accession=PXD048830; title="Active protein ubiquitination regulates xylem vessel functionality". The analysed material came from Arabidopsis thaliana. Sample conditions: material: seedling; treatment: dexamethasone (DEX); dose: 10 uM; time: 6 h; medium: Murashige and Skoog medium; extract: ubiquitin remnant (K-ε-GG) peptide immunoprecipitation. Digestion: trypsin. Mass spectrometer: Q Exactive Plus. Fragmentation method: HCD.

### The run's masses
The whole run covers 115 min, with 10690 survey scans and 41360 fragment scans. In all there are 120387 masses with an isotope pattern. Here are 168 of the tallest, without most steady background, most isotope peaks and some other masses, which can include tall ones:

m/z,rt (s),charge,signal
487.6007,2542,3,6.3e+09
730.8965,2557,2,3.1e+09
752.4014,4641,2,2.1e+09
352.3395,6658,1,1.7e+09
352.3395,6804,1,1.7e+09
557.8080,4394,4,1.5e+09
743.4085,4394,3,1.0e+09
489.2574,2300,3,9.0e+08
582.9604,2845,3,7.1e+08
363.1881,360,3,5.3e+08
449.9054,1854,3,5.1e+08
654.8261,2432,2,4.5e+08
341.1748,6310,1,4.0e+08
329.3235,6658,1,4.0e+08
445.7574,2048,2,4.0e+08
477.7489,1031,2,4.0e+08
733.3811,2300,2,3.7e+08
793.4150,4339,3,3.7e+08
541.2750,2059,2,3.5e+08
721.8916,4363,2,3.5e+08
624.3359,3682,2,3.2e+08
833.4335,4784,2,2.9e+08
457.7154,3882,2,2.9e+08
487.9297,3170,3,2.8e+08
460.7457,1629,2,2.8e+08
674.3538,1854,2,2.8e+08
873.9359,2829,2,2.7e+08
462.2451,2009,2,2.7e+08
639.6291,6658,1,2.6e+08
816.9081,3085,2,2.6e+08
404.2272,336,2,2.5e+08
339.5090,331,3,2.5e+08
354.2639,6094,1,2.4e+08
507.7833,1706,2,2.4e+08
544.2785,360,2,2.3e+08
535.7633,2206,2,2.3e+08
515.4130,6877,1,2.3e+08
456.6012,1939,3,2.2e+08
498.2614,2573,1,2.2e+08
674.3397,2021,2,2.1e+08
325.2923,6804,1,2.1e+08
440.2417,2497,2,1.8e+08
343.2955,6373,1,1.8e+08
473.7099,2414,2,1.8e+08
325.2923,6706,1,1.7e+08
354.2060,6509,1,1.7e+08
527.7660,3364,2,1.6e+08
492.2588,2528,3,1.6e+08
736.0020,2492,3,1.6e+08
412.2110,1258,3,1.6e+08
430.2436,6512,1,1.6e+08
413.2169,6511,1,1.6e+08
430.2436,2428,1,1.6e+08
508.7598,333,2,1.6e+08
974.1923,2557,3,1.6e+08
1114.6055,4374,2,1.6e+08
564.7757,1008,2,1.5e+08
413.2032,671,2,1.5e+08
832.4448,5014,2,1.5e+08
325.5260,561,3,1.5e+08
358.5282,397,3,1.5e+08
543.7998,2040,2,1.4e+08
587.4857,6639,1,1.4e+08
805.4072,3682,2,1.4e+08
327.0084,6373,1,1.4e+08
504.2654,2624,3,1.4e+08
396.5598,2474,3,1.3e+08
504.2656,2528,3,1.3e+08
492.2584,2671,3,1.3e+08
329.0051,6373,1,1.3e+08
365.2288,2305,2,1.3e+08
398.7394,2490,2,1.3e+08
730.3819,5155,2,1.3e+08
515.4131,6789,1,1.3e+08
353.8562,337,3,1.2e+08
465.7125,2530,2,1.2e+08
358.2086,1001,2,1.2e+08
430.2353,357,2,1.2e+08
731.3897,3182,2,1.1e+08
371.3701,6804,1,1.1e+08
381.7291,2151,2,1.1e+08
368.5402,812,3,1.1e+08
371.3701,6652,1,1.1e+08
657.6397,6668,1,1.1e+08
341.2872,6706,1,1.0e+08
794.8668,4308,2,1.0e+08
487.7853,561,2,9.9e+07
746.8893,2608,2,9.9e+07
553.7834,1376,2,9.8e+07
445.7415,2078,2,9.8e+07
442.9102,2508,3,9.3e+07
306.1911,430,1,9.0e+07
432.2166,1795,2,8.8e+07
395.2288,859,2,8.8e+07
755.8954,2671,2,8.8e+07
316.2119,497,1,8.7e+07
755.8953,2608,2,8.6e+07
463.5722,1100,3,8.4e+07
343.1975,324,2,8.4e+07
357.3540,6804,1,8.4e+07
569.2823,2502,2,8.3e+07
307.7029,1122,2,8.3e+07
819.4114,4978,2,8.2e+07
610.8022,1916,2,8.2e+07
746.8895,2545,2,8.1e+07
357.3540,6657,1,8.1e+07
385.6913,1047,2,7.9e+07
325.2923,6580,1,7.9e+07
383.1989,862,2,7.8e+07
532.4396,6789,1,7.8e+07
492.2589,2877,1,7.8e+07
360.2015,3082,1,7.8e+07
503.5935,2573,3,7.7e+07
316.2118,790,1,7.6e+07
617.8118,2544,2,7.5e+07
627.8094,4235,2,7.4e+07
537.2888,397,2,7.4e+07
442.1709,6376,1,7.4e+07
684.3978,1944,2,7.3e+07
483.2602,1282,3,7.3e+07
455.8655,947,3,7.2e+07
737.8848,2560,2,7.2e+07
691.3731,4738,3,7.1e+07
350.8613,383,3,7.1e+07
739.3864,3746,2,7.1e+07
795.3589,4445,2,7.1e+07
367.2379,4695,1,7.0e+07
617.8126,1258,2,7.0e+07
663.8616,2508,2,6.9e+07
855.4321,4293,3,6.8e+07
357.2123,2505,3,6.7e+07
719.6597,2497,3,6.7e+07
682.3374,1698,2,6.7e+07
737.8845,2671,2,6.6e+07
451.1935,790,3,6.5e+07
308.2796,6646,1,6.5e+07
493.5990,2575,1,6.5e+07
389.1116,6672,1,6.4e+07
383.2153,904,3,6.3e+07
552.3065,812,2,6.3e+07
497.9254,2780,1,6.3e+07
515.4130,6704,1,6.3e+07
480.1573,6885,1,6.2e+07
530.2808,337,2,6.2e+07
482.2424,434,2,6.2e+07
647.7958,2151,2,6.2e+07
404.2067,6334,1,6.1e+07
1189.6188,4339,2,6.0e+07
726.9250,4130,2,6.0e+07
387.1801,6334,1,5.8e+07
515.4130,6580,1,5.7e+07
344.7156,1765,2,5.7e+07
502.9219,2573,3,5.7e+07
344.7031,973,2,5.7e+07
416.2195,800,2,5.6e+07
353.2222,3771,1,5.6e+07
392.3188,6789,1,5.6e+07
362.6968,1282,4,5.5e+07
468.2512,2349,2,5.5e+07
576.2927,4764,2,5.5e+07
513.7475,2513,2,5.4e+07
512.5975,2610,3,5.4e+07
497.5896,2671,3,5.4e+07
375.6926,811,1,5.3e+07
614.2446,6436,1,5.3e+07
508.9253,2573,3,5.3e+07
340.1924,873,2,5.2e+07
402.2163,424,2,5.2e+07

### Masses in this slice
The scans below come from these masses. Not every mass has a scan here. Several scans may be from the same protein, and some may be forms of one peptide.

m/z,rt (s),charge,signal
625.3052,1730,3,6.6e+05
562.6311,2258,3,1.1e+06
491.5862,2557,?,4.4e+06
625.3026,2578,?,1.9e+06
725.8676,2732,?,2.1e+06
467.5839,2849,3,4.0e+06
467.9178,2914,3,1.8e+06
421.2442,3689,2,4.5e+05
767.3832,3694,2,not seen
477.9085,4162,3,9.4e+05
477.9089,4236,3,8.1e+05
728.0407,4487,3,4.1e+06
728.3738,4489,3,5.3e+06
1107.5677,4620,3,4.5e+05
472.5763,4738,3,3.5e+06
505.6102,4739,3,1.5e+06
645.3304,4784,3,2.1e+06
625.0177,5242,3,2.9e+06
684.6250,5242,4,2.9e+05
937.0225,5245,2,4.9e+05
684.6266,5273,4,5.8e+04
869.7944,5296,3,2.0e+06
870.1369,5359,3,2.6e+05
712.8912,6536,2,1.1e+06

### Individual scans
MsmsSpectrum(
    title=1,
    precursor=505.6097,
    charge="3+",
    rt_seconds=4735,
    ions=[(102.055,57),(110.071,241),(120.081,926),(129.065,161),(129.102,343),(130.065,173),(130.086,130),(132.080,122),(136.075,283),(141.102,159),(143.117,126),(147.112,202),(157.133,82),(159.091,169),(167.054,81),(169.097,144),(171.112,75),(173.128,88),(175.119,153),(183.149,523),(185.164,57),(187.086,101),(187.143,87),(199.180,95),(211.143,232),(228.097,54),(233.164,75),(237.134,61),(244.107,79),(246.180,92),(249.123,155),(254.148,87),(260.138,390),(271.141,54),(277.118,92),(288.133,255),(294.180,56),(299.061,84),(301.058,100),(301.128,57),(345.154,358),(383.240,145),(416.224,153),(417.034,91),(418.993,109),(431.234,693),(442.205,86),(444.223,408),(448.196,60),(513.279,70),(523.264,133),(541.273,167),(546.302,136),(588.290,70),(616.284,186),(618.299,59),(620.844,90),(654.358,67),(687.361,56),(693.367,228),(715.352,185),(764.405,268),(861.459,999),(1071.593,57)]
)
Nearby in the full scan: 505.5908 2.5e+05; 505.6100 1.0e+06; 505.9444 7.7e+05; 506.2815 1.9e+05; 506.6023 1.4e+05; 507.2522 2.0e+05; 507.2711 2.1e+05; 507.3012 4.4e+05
Leading candidate: TWGVPIPAFYHVK (confident, 99%)
Source protein: Isoleucine--tRNA ligase, chloroplastic/mitochondrial (OVA2, Q8RXK8)
Annotation: 110.07 is Imm-H, 120.08 is Imm-F, 129.10 is y1-H2O, 130.09 is y1-NH3, 136.08 is Imm-Y, 141.10 is int PA-CO, 147.11 is y1, 159.09 is Imm-W, 169.10 is int PA, 183.15 is int PI-CO, 211.14 is int PI, 237.13 is int HV, 244.11 is int WG, 246.18 is y2, 254.15 is int GVP, 260.14 is a2, 288.13 is b2, 301.13 is int YH, 345.15 is b3, 383.24 is y3, 416.22 is a4, 431.23 is y7^2, 444.22 is b4, 448.20 is int FYH, 513.28 is a5, 523.26 is b5-H2O, 541.27 is b5, 546.30 is y4, 616.28 is int PAFYH, 654.36 is b6, 693.37 is y5, 715.35 is int PAFYHV, 764.41 is y6, 861.46 is y7, 1071.59 is y9

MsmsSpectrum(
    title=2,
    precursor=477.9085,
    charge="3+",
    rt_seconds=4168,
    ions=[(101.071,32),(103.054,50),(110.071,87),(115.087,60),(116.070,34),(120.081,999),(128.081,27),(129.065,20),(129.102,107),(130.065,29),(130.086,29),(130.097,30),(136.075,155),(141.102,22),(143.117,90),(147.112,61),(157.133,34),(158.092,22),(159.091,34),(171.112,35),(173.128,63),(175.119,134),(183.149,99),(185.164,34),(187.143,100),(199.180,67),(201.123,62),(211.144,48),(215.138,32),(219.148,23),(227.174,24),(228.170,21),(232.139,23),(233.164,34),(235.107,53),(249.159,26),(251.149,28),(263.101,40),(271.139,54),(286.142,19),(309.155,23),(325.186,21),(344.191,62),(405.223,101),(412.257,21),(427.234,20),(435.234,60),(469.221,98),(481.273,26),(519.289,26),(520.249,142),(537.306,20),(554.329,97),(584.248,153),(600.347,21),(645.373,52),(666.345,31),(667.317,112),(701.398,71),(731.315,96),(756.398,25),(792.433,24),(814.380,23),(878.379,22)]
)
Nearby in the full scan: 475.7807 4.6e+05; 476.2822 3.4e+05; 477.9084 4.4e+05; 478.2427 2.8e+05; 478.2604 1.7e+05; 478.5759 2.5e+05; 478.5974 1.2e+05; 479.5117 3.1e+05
Leading candidate: TK(gg)PIFFDFM(ox)R (confident, 99%)
Source protein: NAC domain-containing protein 83 (NAC083, Q9FY93)
Annotation: 120.08 is Imm-F, 158.09 is y1-NH3, 175.12 is y1, 183.15 is int PI-CO, 211.14 is int PI, 235.11 is int FD-CO, 263.10 is int FD, 344.19 is b2, 405.22 is y3-CH4SO, 469.22 is y3, 520.25 is y4-CH4SO, 537.31 is b4-NH3, 554.33 is b4, 584.25 is y4, 600.35 is int K(gg)PIF, 667.32 is y5-CH4SO, 701.40 is b5, 731.32 is y5, 814.38 is y6-CH4SO, 878.38 is y6

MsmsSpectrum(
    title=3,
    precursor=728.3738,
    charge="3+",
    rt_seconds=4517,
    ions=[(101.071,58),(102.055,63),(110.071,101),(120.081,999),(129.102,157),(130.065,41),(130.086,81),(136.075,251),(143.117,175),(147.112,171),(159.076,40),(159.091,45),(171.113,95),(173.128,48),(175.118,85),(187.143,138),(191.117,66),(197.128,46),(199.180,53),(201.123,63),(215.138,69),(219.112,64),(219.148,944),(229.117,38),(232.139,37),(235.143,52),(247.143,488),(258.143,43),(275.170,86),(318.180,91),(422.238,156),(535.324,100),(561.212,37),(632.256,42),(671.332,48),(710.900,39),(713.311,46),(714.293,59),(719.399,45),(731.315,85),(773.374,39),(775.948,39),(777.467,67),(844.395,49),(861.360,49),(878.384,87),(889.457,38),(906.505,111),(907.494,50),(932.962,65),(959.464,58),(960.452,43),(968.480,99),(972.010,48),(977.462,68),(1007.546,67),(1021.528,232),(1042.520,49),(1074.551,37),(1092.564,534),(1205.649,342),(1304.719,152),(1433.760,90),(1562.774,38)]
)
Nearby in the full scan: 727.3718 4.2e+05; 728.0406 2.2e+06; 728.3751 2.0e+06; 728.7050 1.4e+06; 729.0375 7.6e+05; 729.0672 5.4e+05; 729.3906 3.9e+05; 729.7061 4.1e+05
Leading candidate: VFASNTEEVIADEK(gg)LFQK selected as M+1 (confident, 99%)
Source protein: Vacuolar protein sorting-associated protein 9A (VPS9A, Q9LT31)
Annotation: 101.07 is Imm-Q, 102.06 is Imm-E, 120.08 is Imm-F, 129.10 is y1-H2O, 130.09 is y1-NH3, 147.11 is y1, 159.08 is int AS, 191.12 is int FA-CO, 201.12 is int EV-CO, 219.11 is int FA, 219.15 is a2, 229.12 is int EV, 247.14 is b2, 258.14 is y2-NH3, 275.17 is y2, 318.18 is b3, 422.24 is y3, 535.32 is y4, 777.47 is y5, 861.36 is b8-NH3, 878.38 is b8, 889.46 is y14^2, 906.51 is y6, 932.96 is y15^2, 968.48 is y16^2, 977.46 is b9, 1021.53 is y7, 1074.55 is y8-H2O, 1092.56 is y8, 1205.65 is y9, 1304.72 is y10, 1433.76 is y11

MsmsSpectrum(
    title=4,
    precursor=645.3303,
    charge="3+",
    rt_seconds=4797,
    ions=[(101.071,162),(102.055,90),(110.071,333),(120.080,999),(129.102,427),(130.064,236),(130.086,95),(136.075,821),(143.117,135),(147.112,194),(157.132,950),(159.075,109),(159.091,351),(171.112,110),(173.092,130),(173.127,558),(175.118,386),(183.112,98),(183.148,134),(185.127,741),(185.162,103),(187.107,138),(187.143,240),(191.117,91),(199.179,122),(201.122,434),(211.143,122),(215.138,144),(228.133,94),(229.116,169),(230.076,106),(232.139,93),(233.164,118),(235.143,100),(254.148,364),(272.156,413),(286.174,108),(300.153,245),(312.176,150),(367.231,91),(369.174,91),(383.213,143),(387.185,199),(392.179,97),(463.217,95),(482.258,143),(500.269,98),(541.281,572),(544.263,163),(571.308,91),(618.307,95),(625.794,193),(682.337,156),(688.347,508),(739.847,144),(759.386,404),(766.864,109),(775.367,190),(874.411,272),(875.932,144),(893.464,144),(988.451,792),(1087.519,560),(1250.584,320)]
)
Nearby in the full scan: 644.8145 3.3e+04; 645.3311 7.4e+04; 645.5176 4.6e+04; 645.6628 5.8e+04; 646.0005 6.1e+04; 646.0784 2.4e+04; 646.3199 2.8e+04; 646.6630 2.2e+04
Leading candidate: LASLADLYVNDAFGTAHR (confident, 99%)
Source protein: Phosphoglycerate kinase 1, chloroplastic (PGK1, Q9LD57) (or a close relative)
Annotation: 110.07 is Imm-H, 120.08 is Imm-F, 136.08 is Imm-Y, 157.13 is a2, 159.08 is int AS, 173.09 is int TA, 173.13 is int SL-CO, 175.12 is y1, 183.11 is int SL-H2O, 185.13 is b2, 201.12 is int SL, 229.12 is int DL, 230.08 is int ND, 254.15 is b3-H2O, 272.16 is b3, 300.15 is int LAD, 312.18 is y2, 367.23 is b4-H2O, 383.21 is y3, 387.19 is int SLAD, 392.18 is int DLY, 463.22 is int ADLY, 541.28 is y5, 544.26 is y10^2, 571.31 is b6, 625.79 is y11^2, 682.34 is y12^2, 688.35 is y6, 739.85 is y13^2, 759.39 is y7, 775.37 is y14^2, 874.41 is y8, 988.45 is y9, 1087.52 is y10, 1250.58 is y11

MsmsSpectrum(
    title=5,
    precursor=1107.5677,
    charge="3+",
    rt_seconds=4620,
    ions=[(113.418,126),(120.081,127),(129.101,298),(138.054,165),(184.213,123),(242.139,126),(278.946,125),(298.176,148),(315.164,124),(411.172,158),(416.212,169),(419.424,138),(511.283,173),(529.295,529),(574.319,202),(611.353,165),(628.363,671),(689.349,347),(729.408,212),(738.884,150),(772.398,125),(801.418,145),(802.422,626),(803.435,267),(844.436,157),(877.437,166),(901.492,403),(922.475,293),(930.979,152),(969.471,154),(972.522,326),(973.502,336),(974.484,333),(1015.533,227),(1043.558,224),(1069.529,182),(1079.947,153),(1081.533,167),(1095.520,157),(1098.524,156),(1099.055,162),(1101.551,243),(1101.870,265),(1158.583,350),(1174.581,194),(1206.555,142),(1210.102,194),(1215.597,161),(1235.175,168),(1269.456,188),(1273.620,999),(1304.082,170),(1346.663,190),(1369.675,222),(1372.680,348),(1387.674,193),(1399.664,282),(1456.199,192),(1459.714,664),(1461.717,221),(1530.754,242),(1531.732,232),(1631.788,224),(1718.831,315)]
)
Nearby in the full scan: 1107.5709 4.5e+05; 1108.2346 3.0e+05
Leading candidate: unidentified

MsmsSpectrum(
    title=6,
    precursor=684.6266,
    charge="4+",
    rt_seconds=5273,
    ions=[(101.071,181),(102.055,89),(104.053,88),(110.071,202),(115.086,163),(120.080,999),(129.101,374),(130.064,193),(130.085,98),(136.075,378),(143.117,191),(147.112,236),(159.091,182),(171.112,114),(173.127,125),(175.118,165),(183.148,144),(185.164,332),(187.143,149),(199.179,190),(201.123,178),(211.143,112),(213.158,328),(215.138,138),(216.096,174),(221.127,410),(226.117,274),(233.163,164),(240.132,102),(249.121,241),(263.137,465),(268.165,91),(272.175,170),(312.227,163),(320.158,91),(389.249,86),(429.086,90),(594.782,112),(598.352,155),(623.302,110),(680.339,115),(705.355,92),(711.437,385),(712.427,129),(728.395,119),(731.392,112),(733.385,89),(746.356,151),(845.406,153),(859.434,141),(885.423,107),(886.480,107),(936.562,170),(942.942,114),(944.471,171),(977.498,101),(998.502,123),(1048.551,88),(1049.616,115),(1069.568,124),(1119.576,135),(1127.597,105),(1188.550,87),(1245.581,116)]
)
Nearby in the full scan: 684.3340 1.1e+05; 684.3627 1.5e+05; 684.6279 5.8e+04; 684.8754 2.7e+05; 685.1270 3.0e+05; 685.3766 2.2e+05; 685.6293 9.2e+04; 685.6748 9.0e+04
Leading candidate: KLQDILPQIISQLGPDNMDNLK(gg)K (fairly confident, 90%)
Source protein: Basic transcription factor 3 (BTF3, Q9SMW7)
Annotation: 101.07 is Imm-Q, 104.05 is Imm-M, 129.10 is y1-H2O, 130.09 is y1-NH3, 147.11 is y1, 389.25 is y2, 594.78 is y9^2, 598.35 is b5, 623.30 is y10^2, 711.44 is b6, 731.39 is y5, 845.41 is y6-NH3, 936.56 is b8, 1049.62 is b9, 1069.57 is y18^2, 1188.55 is y9, 1245.58 is y10

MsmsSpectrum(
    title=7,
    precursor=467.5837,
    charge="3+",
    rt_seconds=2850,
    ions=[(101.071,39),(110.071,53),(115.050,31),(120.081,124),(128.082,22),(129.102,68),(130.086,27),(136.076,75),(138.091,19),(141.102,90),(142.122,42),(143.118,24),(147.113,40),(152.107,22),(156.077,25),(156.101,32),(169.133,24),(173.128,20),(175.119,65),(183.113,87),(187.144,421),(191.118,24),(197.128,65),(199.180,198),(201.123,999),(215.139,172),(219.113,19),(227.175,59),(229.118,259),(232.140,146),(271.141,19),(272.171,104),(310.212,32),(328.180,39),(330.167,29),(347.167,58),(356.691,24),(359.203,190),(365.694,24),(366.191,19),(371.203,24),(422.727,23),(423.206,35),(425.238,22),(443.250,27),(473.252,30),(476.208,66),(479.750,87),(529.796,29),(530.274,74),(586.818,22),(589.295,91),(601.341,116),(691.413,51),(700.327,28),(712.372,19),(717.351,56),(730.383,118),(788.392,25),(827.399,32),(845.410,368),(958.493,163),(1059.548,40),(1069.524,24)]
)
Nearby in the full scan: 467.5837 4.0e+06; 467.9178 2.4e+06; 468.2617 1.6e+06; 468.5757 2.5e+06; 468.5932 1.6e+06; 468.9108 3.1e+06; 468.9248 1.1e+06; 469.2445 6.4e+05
Leading candidate: DLLTLDEK(gg)SPR (confident, 99%)
Source protein: Small ribosomal subunit protein uS4z (RPS9B, Q9LXG1)
Annotation: 175.12 is y1, 187.14 is int LT-CO, 197.13 is int LT-H2O, 199.18 is int LL-CO, 201.12 is a2, 215.14 is int LT, 227.18 is int LL, 229.12 is b2, 272.17 is y2, 330.17 is int TLD, 356.69 is y5-H2O^2, 359.20 is y3, 365.69 is y5^2, 423.21 is y6^2, 425.24 is b4-H2O, 443.25 is b4, 479.75 is y7^2, 530.27 is y8^2, 586.82 is y9^2, 601.34 is y4, 712.37 is y5-H2O, 730.38 is y5, 827.40 is y6-H2O, 845.41 is y6, 958.49 is y7, 1059.55 is y8

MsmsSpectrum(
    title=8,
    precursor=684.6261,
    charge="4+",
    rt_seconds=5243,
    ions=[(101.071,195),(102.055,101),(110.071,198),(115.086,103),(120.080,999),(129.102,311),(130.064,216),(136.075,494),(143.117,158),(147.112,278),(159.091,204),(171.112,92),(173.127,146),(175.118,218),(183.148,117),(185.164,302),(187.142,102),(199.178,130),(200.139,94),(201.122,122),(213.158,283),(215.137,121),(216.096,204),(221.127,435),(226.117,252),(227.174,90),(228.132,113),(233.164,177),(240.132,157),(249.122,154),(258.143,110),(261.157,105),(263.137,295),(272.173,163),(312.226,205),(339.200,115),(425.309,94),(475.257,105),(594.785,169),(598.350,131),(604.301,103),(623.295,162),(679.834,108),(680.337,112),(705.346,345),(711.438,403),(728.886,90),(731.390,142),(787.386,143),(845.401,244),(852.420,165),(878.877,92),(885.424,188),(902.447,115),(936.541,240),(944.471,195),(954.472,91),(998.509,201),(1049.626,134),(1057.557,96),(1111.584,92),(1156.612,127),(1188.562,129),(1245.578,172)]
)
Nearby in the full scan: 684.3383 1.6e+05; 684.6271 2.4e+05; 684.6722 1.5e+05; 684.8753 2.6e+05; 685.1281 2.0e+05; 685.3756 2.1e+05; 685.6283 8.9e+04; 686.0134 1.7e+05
Same precursor as scan 6. Recurring here: scan 6's b8, b9, y1, y5, y9, y9^2, y10 and y10^2.
Leading candidate: KLQDILPQIISQLGPDNMDNLK(gg)K (fairly confident, 85%); alternatively something unlisted (doubtful, 15%)
Source protein: Basic transcription factor 3 (BTF3, Q9SMW7)
Annotation: 101.07 is Imm-Q, 129.10 is y1-H2O, 147.11 is y1, 594.79 is y9^2, 598.35 is b5, 623.30 is y10^2, 679.83 is y11^2, 680.34 is y11^2 iso1, 711.44 is b6, 731.39 is y5, 787.39 is y13^2, 845.40 is y6-NH3, 936.54 is b8, 1049.63 is b9, 1188.56 is y9, 1245.58 is y10

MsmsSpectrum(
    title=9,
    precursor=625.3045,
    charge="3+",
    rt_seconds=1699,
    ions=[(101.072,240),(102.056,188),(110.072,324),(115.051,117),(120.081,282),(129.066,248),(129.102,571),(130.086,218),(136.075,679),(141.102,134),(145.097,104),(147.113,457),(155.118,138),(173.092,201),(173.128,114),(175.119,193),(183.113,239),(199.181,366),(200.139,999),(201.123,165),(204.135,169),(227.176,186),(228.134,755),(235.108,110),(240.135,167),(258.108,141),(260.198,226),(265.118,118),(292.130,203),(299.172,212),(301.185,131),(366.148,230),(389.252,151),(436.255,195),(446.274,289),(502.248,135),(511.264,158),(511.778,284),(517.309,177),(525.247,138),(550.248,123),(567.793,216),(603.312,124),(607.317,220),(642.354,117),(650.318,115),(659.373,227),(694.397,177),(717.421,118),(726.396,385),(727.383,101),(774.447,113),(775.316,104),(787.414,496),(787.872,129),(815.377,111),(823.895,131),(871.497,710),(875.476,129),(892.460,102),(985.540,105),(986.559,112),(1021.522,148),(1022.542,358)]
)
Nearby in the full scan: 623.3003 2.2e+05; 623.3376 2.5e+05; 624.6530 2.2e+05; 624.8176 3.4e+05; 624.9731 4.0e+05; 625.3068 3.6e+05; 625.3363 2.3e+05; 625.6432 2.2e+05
Leading candidate: NLASEGDSNNPGSLAGK(gg)K selected as M+1 (fairly confident, 85%); alternatively NLASEGDSN(deam)NPGSLAGK(gg)K (doubtful, 10%)
Source protein: Ras-related protein RABA4b (RABA4B, Q9SMQ6)
Annotation for the first candidate: 102.06 is Imm-E, 129.10 is y1-H2O, 130.09 is y1-NH3, 147.11 is y1, 200.14 is a2, 228.13 is b2, 299.17 is b3, 389.25 is y2, 436.26 is y8^2, 446.27 is y3, 517.31 is y4, 717.42 is y6, 774.45 is y7, 787.87 is y15^2, 871.50 is y8, 985.54 is y9

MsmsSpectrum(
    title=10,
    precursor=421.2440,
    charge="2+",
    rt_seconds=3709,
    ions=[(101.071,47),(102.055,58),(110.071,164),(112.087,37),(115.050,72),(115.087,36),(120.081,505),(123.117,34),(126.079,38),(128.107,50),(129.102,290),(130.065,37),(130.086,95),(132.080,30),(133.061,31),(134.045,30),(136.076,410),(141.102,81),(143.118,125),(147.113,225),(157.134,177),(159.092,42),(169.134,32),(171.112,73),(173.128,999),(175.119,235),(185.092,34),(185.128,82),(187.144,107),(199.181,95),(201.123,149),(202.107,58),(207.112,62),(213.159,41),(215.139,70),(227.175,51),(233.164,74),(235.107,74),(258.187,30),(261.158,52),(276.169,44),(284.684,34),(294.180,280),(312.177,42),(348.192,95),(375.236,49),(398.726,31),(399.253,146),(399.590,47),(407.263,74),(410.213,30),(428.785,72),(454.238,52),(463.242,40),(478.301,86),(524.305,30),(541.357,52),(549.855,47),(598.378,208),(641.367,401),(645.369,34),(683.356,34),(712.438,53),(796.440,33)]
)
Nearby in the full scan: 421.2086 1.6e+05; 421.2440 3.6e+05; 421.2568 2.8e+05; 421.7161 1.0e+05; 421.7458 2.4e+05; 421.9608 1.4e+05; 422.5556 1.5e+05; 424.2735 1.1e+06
Leading candidate: SIYAIFK (fairly confident, 90%)
Source protein: Isoleucine--tRNA ligase, chloroplastic/mitochondrial (OVA2, Q8RXK8)
Annotation: 120.08 is Imm-F, 129.10 is y1-H2O, 130.09 is y1-NH3, 136.08 is Imm-Y, 147.11 is y1, 157.13 is int AI-CO, 173.13 is a2, 185.13 is int AI, 201.12 is b2, 207.11 is int YA-CO, 233.16 is int IF-CO, 235.11 is int YA, 261.16 is int IF, 276.17 is y2-H2O, 294.18 is y2, 348.19 is int IYA, 407.26 is y3, 478.30 is y4, 641.37 is y5

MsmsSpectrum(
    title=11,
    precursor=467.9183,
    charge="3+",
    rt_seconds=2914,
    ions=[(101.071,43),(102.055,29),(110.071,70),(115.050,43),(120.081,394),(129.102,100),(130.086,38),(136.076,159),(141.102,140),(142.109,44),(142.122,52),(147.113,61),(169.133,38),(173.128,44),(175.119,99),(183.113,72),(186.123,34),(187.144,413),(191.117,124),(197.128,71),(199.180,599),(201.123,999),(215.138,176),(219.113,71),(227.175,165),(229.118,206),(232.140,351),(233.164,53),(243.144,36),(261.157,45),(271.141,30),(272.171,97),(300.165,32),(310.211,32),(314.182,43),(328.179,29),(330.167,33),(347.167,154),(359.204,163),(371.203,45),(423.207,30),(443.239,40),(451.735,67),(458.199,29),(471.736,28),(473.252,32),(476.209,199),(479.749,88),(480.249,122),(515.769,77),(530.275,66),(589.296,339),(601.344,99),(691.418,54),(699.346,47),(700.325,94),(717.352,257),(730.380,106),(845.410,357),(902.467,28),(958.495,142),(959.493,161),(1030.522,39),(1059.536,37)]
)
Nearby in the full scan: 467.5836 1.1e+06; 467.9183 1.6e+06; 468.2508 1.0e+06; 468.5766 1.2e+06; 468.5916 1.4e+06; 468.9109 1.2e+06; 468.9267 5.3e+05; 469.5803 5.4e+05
Leading candidate: DLLTLDEK(gg)SPR selected as M+1 (confident, 99%)
Source protein: Small ribosomal subunit protein uS4z (RPS9B, Q9LXG1)
Annotation: 102.06 is Imm-E, 175.12 is y1, 201.12 is a2, 229.12 is b2, 272.17 is y2, 330.17 is int TLD, 359.20 is y3, 423.21 is y6^2, 479.75 is y7^2, 480.25 is y7^2 iso1, 530.28 is y8^2, 601.34 is y4, 730.38 is y5, 845.41 is y6, 958.50 is y7, 959.49 is y7 iso1, 1059.54 is y8

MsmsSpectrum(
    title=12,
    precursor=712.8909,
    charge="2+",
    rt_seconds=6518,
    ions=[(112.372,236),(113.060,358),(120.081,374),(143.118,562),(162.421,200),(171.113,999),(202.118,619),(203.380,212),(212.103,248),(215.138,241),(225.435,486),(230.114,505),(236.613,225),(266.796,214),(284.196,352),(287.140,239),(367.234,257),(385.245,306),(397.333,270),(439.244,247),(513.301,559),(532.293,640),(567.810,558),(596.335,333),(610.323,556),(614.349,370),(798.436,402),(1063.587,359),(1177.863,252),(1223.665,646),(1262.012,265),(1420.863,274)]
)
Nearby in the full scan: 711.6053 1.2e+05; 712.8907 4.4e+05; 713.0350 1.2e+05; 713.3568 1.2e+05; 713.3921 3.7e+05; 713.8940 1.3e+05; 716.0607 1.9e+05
Leading candidate: not identified

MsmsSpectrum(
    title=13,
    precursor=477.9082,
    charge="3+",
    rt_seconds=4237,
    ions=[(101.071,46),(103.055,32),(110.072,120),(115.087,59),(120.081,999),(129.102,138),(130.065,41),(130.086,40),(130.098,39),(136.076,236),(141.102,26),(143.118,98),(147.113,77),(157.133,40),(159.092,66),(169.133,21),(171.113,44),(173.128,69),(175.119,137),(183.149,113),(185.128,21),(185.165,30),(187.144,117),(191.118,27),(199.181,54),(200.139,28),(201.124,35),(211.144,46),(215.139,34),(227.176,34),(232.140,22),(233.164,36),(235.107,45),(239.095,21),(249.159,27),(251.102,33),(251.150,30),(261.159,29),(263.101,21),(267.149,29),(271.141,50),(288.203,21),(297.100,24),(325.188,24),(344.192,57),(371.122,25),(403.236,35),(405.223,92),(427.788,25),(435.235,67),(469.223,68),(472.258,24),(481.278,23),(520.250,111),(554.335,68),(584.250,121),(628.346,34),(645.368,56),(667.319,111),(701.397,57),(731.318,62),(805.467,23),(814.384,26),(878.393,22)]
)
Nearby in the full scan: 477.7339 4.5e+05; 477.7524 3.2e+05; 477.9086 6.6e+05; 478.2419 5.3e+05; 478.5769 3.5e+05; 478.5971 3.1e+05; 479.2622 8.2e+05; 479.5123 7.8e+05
Same precursor as scan 2. Recurring here: that scan's b2, b4, b5, y1, y3, y4, y5 and y6.
Leading candidate: TK(gg)PIFFDFM(ox)R (confident, 99%)
Source protein: NAC domain-containing protein 83 (NAC083, Q9FY93)
Annotation: 120.08 is Imm-F, 175.12 is y1, 344.19 is b2, 405.22 is y3-CH4SO, 469.22 is y3, 520.25 is y4-CH4SO, 554.34 is b4, 584.25 is y4, 667.32 is y5-CH4SO, 701.40 is b5, 731.32 is y5, 814.38 is y6-CH4SO, 878.39 is y6

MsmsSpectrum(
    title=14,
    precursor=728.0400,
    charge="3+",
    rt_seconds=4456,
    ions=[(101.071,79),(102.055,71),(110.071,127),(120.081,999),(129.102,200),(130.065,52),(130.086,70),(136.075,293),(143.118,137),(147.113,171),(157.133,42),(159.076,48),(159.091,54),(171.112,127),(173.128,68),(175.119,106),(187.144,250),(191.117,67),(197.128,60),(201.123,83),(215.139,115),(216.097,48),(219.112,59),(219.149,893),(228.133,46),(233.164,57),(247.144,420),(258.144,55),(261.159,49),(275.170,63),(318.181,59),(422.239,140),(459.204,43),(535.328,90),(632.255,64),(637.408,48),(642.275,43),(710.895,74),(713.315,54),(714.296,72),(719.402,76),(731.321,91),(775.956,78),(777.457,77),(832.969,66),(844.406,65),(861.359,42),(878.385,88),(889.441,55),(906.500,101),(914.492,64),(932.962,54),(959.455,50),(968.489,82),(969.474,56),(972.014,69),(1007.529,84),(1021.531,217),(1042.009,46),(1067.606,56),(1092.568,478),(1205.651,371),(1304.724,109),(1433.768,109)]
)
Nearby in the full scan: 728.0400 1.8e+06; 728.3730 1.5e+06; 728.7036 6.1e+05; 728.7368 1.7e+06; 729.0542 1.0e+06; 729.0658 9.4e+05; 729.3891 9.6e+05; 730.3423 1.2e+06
Leading candidate: VFASNTEEVIADEK(gg)LFQK (confident, 99%)
Source protein: Vacuolar protein sorting-associated protein 9A (VPS9A, Q9LT31)
Annotation: 101.07 is Imm-Q, 102.06 is Imm-E, 120.08 is Imm-F, 129.10 is y1-H2O, 130.09 is y1-NH3, 147.11 is y1, 159.08 is int AS, 191.12 is int FA-CO, 216.10 is int NT, 219.11 is int FA, 219.15 is a2, 233.16 is int LF-CO, 247.14 is b2, 258.14 is y2-NH3, 261.16 is int LF, 275.17 is y2, 318.18 is b3, 422.24 is y3, 535.33 is y4, 777.46 is y5, 861.36 is b8-NH3, 878.39 is b8, 889.44 is y14^2, 906.50 is y6, 932.96 is y15^2, 959.46 is b9-H2O, 968.49 is y16^2, 1021.53 is y7, 1042.01 is y17^2, 1092.57 is y8, 1205.65 is y9, 1304.72 is y10, 1433.77 is y11

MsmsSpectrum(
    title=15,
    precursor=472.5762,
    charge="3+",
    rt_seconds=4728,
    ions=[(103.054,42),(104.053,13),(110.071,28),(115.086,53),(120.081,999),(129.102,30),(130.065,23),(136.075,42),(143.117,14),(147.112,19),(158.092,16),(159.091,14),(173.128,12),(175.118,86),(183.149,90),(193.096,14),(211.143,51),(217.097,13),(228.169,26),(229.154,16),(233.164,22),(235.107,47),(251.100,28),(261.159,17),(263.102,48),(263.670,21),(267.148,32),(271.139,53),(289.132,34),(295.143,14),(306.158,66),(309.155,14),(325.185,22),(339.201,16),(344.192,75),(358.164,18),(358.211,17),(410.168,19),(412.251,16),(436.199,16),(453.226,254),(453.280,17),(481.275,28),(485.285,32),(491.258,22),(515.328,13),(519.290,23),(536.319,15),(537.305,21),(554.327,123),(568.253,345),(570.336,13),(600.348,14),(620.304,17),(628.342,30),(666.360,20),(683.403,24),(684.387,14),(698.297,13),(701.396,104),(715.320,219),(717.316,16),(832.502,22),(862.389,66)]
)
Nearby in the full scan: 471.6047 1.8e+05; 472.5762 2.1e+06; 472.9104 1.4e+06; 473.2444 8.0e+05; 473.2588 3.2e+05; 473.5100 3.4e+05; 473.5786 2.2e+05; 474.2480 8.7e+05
Relative to scan 13, the neutral mass is about 16.00 Da lighter. The peaks in common include that scan's b2, b4, b5 and y1. Moved by the same mass: scan 13's y3 to 453.23, y4 to 568.25, y5 to 715.32, y6 to 862.39.
Leading candidate: TK(gg)PIFFDFMR (confident, 99%)
Source protein: NAC domain-containing protein 83 (NAC083, Q9FY93)
Annotation: 104.05 is Imm-M, 120.08 is Imm-F, 158.09 is y1-NH3, 175.12 is y1, 183.15 is int PI-CO, 211.14 is int PI, 233.16 is int IF-CO, 235.11 is int FD-CO, 261.16 is int IF, 263.10 is int FD, 267.15 is int FF-CO, 289.13 is y2-NH3, 295.14 is int FF, 306.16 is y2, 344.19 is b2, 358.16 is y5^2, 358.21 is int PIF, 410.17 is int FFD, 436.20 is y3-NH3, 453.23 is y3, 453.28 is int K(gg)PI, 536.32 is b4-H2O, 537.31 is b4-NH3, 554.33 is b4, 568.25 is y4, 600.35 is int K(gg)PIF, 620.30 is int PIFFD, 698.30 is y5-NH3, 701.40 is b5, 715.32 is y5, 862.39 is y6

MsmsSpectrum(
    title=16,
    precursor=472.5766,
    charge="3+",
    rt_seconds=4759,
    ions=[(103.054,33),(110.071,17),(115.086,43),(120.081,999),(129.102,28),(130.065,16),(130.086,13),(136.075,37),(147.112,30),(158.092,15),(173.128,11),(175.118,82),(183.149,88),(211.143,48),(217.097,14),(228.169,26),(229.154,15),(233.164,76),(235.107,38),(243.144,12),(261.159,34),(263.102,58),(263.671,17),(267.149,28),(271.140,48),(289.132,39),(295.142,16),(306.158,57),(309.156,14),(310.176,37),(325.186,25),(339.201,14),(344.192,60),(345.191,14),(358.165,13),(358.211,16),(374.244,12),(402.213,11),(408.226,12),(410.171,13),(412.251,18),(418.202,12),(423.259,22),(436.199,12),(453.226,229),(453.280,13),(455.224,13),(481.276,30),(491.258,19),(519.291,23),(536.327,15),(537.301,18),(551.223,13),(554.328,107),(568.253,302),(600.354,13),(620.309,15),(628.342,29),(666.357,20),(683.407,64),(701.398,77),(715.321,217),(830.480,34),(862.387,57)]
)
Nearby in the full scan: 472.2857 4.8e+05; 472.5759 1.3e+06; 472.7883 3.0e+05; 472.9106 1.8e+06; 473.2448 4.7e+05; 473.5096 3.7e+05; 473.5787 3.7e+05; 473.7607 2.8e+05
The same precursor as scan 15. Recurring here: scan 15's b5, y1, y2, y3, y4, y5, y5^2 and y6.
Leading candidate: TK(gg)PIFFDFMR (confident, 99%)
Source protein: NAC domain-containing protein 83 (NAC083, Q9FY93)
Annotation: 120.08 is Imm-F, 158.09 is y1-NH3, 175.12 is y1, 183.15 is int PI-CO, 211.14 is int PI, 233.16 is int IF-CO, 235.11 is int FD-CO, 261.16 is int IF, 263.10 is int FD, 267.15 is int FF-CO, 289.13 is y2-NH3, 295.14 is int FF, 306.16 is y2, 344.19 is b2, 358.17 is y5^2, 358.21 is int PIF, 408.23 is int IFF, 410.17 is int FFD, 436.20 is y3-NH3, 453.23 is y3, 453.28 is int K(gg)PI, 537.30 is b4-NH3, 551.22 is y4-NH3, 554.33 is b4, 568.25 is y4, 620.31 is int PIFFD, 701.40 is b5, 715.32 is y5, 862.39 is y6

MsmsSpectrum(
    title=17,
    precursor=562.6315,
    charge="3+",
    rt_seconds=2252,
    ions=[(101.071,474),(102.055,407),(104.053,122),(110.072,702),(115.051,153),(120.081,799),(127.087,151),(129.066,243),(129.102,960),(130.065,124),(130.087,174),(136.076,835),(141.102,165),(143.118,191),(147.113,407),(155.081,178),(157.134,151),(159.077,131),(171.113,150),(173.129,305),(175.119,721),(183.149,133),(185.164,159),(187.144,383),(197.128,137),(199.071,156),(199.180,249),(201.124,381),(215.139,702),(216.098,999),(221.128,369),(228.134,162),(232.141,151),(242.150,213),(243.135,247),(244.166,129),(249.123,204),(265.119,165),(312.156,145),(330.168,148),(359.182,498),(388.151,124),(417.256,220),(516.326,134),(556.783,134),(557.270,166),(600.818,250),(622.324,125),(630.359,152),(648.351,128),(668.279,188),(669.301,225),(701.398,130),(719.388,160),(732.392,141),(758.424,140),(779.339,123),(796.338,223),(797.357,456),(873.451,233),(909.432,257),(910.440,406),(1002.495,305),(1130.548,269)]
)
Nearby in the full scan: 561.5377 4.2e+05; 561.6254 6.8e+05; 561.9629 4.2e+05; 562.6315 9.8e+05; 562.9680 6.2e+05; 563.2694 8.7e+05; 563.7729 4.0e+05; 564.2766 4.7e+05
Leading candidate: IESLIQEDQNVK(gg)R (confident, 99%)
Source protein: Dynamin-2A (DRP2A, Q9SE83) (or a close relative)
Annotation: 101.07 is Imm-Q, 102.06 is Imm-E, 175.12 is y1, 215.14 is a2, 243.14 is b2, 312.16 is b3-H2O, 330.17 is b3, 417.26 is y2, 516.33 is y3, 556.78 is y8-H2O^2, 557.27 is y8-NH3^2, 622.32 is y9^2, 630.36 is y4, 758.42 is y5, 873.45 is y6, 910.44 is b8-H2O, 1002.50 is y7, 1130.55 is y8

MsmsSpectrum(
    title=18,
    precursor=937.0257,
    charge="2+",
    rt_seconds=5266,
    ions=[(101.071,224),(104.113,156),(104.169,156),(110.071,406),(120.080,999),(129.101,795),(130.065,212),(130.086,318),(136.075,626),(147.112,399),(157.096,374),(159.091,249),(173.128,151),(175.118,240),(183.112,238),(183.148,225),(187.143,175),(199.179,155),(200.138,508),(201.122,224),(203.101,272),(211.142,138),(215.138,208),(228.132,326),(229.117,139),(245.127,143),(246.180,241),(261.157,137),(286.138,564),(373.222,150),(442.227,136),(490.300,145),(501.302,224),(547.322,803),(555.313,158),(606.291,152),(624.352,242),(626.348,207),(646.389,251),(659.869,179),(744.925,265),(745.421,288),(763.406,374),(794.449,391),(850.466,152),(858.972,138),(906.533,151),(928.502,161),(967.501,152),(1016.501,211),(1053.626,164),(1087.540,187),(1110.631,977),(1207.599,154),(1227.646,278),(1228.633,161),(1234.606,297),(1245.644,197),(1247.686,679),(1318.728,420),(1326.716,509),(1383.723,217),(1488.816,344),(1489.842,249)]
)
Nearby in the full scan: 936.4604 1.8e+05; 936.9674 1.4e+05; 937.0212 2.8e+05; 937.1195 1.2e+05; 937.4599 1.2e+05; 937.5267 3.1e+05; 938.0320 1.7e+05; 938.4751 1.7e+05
Leading candidate: GVEVGLAHGFFLVGPFVK (confident, 99%)
Source protein: Photosystem I reaction center subunit XI, chloroplastic (PSAL, Q9SUI4)
Annotation: 110.07 is Imm-H, 120.08 is Imm-F, 129.10 is a2, 130.09 is y1-NH3, 147.11 is y1, 157.10 is b2, 201.12 is int VE-CO, 229.12 is int VE, 245.13 is int PF, 246.18 is y2, 261.16 is int FL, 286.14 is b3, 442.23 is b5, 490.30 is y4, 547.32 is y5, 555.31 is b6, 624.35 is y11^2, 626.35 is b7, 646.39 is y6, 659.87 is y12^2, 744.93 is y14^2, 745.42 is y14^2 iso1, 763.41 is b8, 794.45 is y15^2, 850.47 is y16-NH3^2, 858.97 is y16^2, 906.53 is y8, 928.50 is parent-NH3^2, 967.50 is b10, 1110.63 is y10, 1227.65 is b12, 1247.69 is y11, 1318.73 is y12, 1326.72 is b13, 1383.72 is b14, 1488.82 is y14

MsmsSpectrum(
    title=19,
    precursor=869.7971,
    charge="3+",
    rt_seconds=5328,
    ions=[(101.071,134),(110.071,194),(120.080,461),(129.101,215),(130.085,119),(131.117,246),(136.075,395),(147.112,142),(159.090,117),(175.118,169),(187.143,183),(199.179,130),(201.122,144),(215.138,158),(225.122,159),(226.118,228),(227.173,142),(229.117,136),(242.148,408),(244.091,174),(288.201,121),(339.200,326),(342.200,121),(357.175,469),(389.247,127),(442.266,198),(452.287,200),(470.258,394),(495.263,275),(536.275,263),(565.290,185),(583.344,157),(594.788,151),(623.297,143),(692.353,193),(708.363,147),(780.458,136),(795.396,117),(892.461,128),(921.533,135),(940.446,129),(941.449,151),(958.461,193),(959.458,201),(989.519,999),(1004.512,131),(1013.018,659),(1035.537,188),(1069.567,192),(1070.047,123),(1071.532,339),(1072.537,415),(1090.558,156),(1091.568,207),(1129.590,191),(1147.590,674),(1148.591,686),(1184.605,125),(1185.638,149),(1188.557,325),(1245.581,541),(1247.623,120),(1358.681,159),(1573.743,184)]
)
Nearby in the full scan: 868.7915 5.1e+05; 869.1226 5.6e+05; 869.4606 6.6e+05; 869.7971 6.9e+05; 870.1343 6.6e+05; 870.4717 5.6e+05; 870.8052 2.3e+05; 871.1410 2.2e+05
Relative to scan 8, this peptide measures about 128.11 Da lighter. Recurring here: that scan's y1, y9, y9^2, y10 and y10^2. Moved by the same mass: that scan's b6 to 583.34 (b5 here), b9 to 921.53 (b8 here).
Leading candidate: LQDILPQIISQLGPDNMDNLK(gg)K (confident, 99%)
Source protein: Basic transcription factor 3 (BTF3, Q9SMW7)
Annotation: 101.07 is Imm-Q, 129.10 is y1-H2O, 130.09 is y1-NH3, 147.11 is y1, 225.12 is b2-NH3, 242.15 is b2, 339.20 is int LPQ, 342.20 is int DIL, 357.18 is b3, 389.25 is y2, 442.27 is a4, 452.29 is int ILPQ, 470.26 is b4, 583.34 is b5, 594.79 is y9^2, 623.30 is y10^2, 921.53 is b8, 958.46 is y7-H2O, 959.46 is y7-NH3, 1004.51 is y17-NH3^2, 1013.02 is y17^2, 1069.57 is y18^2, 1188.56 is y9, 1245.58 is y10, 1358.68 is y11, 1573.74 is y13
Probably mixed in: TQHLDLSYLLSSVGTPSLSSTEIR (3+), giving 175.12 is y1, 288.20 is y2, 692.35 is y6, 708.36 is b6, 795.40 is b7, 989.52 is y9, 1147.59 is y11

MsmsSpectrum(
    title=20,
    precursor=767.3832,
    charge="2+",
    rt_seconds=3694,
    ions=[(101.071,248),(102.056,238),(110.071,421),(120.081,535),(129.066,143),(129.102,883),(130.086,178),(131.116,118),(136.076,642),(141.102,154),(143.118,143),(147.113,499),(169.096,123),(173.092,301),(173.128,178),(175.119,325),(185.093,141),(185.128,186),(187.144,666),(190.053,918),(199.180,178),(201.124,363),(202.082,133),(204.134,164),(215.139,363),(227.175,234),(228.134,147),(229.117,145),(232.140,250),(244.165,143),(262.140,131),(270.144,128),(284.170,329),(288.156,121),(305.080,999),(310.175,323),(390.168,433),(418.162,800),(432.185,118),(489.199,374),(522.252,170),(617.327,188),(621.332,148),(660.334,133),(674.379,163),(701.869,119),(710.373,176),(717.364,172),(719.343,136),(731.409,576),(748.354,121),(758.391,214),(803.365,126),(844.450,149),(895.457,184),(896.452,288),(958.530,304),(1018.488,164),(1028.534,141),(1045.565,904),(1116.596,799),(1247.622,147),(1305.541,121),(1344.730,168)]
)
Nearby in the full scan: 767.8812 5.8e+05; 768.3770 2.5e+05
Leading candidate: (ac)-M(ox)DLASNLGGK(gg)IDK (confident, 99%)
Source protein: Cycloartenol-C-24-methyltransferase (SMT1, Q9LM02)
Annotation: 129.10 is y1-H2O, 130.09 is y1-NH3, 147.11 is y1, 185.13 is int LA, 190.05 is b1, 201.12 is int DL-CO, 202.08 is int SN, 228.13 is int NL, 229.12 is int DL, 262.14 is y2, 305.08 is b2, 390.17 is a3, 418.16 is b3, 489.20 is b4, 674.38 is y5, 731.41 is y6, 758.39 is parent-H2O^2, 803.37 is b7, 958.53 is y8, 1028.53 is y9-NH3, 1045.57 is y9, 1116.60 is y10, 1344.73 is y12

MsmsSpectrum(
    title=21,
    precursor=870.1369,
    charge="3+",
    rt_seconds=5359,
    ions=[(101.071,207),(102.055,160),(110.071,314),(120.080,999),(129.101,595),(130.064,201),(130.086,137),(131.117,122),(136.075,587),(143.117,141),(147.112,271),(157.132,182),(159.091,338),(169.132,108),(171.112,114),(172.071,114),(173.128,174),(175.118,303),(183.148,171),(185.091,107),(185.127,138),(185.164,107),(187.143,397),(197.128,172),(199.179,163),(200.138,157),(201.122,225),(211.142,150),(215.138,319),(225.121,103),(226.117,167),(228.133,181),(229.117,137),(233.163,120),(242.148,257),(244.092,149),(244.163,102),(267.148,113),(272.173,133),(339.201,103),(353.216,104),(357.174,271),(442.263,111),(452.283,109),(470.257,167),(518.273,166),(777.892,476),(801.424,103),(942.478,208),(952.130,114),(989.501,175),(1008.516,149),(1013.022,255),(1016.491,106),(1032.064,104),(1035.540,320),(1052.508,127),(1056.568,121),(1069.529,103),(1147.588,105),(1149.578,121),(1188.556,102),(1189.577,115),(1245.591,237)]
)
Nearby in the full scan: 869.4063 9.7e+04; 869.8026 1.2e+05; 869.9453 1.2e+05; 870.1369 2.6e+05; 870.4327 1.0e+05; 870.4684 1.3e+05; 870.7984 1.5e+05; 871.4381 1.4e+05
Leading candidate: LQDILPQIISQLGPDNMDNLK(gg)K selected as M+1 (leaning, 80%); alternatively something unlisted (doubtful, 20%)
Source protein: Basic transcription factor 3 (BTF3, Q9SMW7), if the peptide is right
Annotation: 101.07 is Imm-Q, 129.10 is y1-H2O, 130.09 is y1-NH3, 147.11 is y1, 225.12 is b2-NH3, 242.15 is b2, 357.17 is b3, 442.26 is a4, 470.26 is b4, 1013.02 is y17^2, 1188.56 is y9, 1245.59 is y10

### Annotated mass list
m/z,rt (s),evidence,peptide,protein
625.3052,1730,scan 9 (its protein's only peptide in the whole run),NLASEGDSNNPGSLAGK(gg)K selected as M+1,RABA4B (rests on one peptide)
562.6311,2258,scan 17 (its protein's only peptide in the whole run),IESLIQEDQNVK(gg)R,DRP2A (or a close relative) (rests on one peptide)
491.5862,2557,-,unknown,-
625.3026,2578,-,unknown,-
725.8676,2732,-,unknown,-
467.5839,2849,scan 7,DLLTLDEK(gg)SPR,RPS9B
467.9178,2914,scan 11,DLLTLDEK(gg)SPR selected as M+1,RPS9B
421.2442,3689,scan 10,SIYAIFK,OVA2
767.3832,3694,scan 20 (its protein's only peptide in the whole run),(ac)-M(ox)DLASNLGGK(gg)IDK,SMT1 (rests on one peptide)
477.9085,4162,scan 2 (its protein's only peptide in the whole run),TK(gg)PIFFDFM(ox)R,NAC083 (rests on one peptide)
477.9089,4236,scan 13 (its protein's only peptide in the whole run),TK(gg)PIFFDFM(ox)R,NAC083 (rests on one peptide)
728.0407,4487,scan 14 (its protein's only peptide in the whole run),VFASNTEEVIADEK(gg)LFQK,VPS9A (rests on one peptide)
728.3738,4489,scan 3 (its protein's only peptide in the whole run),VFASNTEEVIADEK(gg)LFQK selected as M+1,VPS9A (rests on one peptide)
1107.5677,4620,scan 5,unknown,-
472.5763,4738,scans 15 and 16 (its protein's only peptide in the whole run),TK(gg)PIFFDFMR,NAC083 (rests on one peptide)
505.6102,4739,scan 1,TWGVPIPAFYHVK,OVA2
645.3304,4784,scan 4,LASLADLYVNDAFGTAHR,PGK1 (or a close relative)
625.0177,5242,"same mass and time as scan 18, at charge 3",GVEVGLAHGFFLVGPFVK,PSAL
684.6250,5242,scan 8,KLQDILPQIISQLGPDNMDNLK(gg)K,BTF3
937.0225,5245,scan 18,GVEVGLAHGFFLVGPFVK,PSAL
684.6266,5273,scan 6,KLQDILPQIISQLGPDNMDNLK(gg)K,BTF3
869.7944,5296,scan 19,LQDILPQIISQLGPDNMDNLK(gg)K,BTF3
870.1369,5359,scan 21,LQDILPQIISQLGPDNMDNLK(gg)K selected as M+1 (uncertain),"BTF3, if the peptide is right"
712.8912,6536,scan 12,unknown,-

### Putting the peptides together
- Scans 1 and 10: 2 peptides of Isoleucine--tRNA ligase, chloroplastic/mitochondrial (OVA2, Q8RXK8). These scans cover residues 308-314 and 588-600 of its 1093 residues.
- Scans 6, 8 and 19: 2 peptides of Basic transcription factor 3 (BTF3, Q9SMW7). These scans cover residues 92-114 of its 165 residues. Scan 21 may belong here too.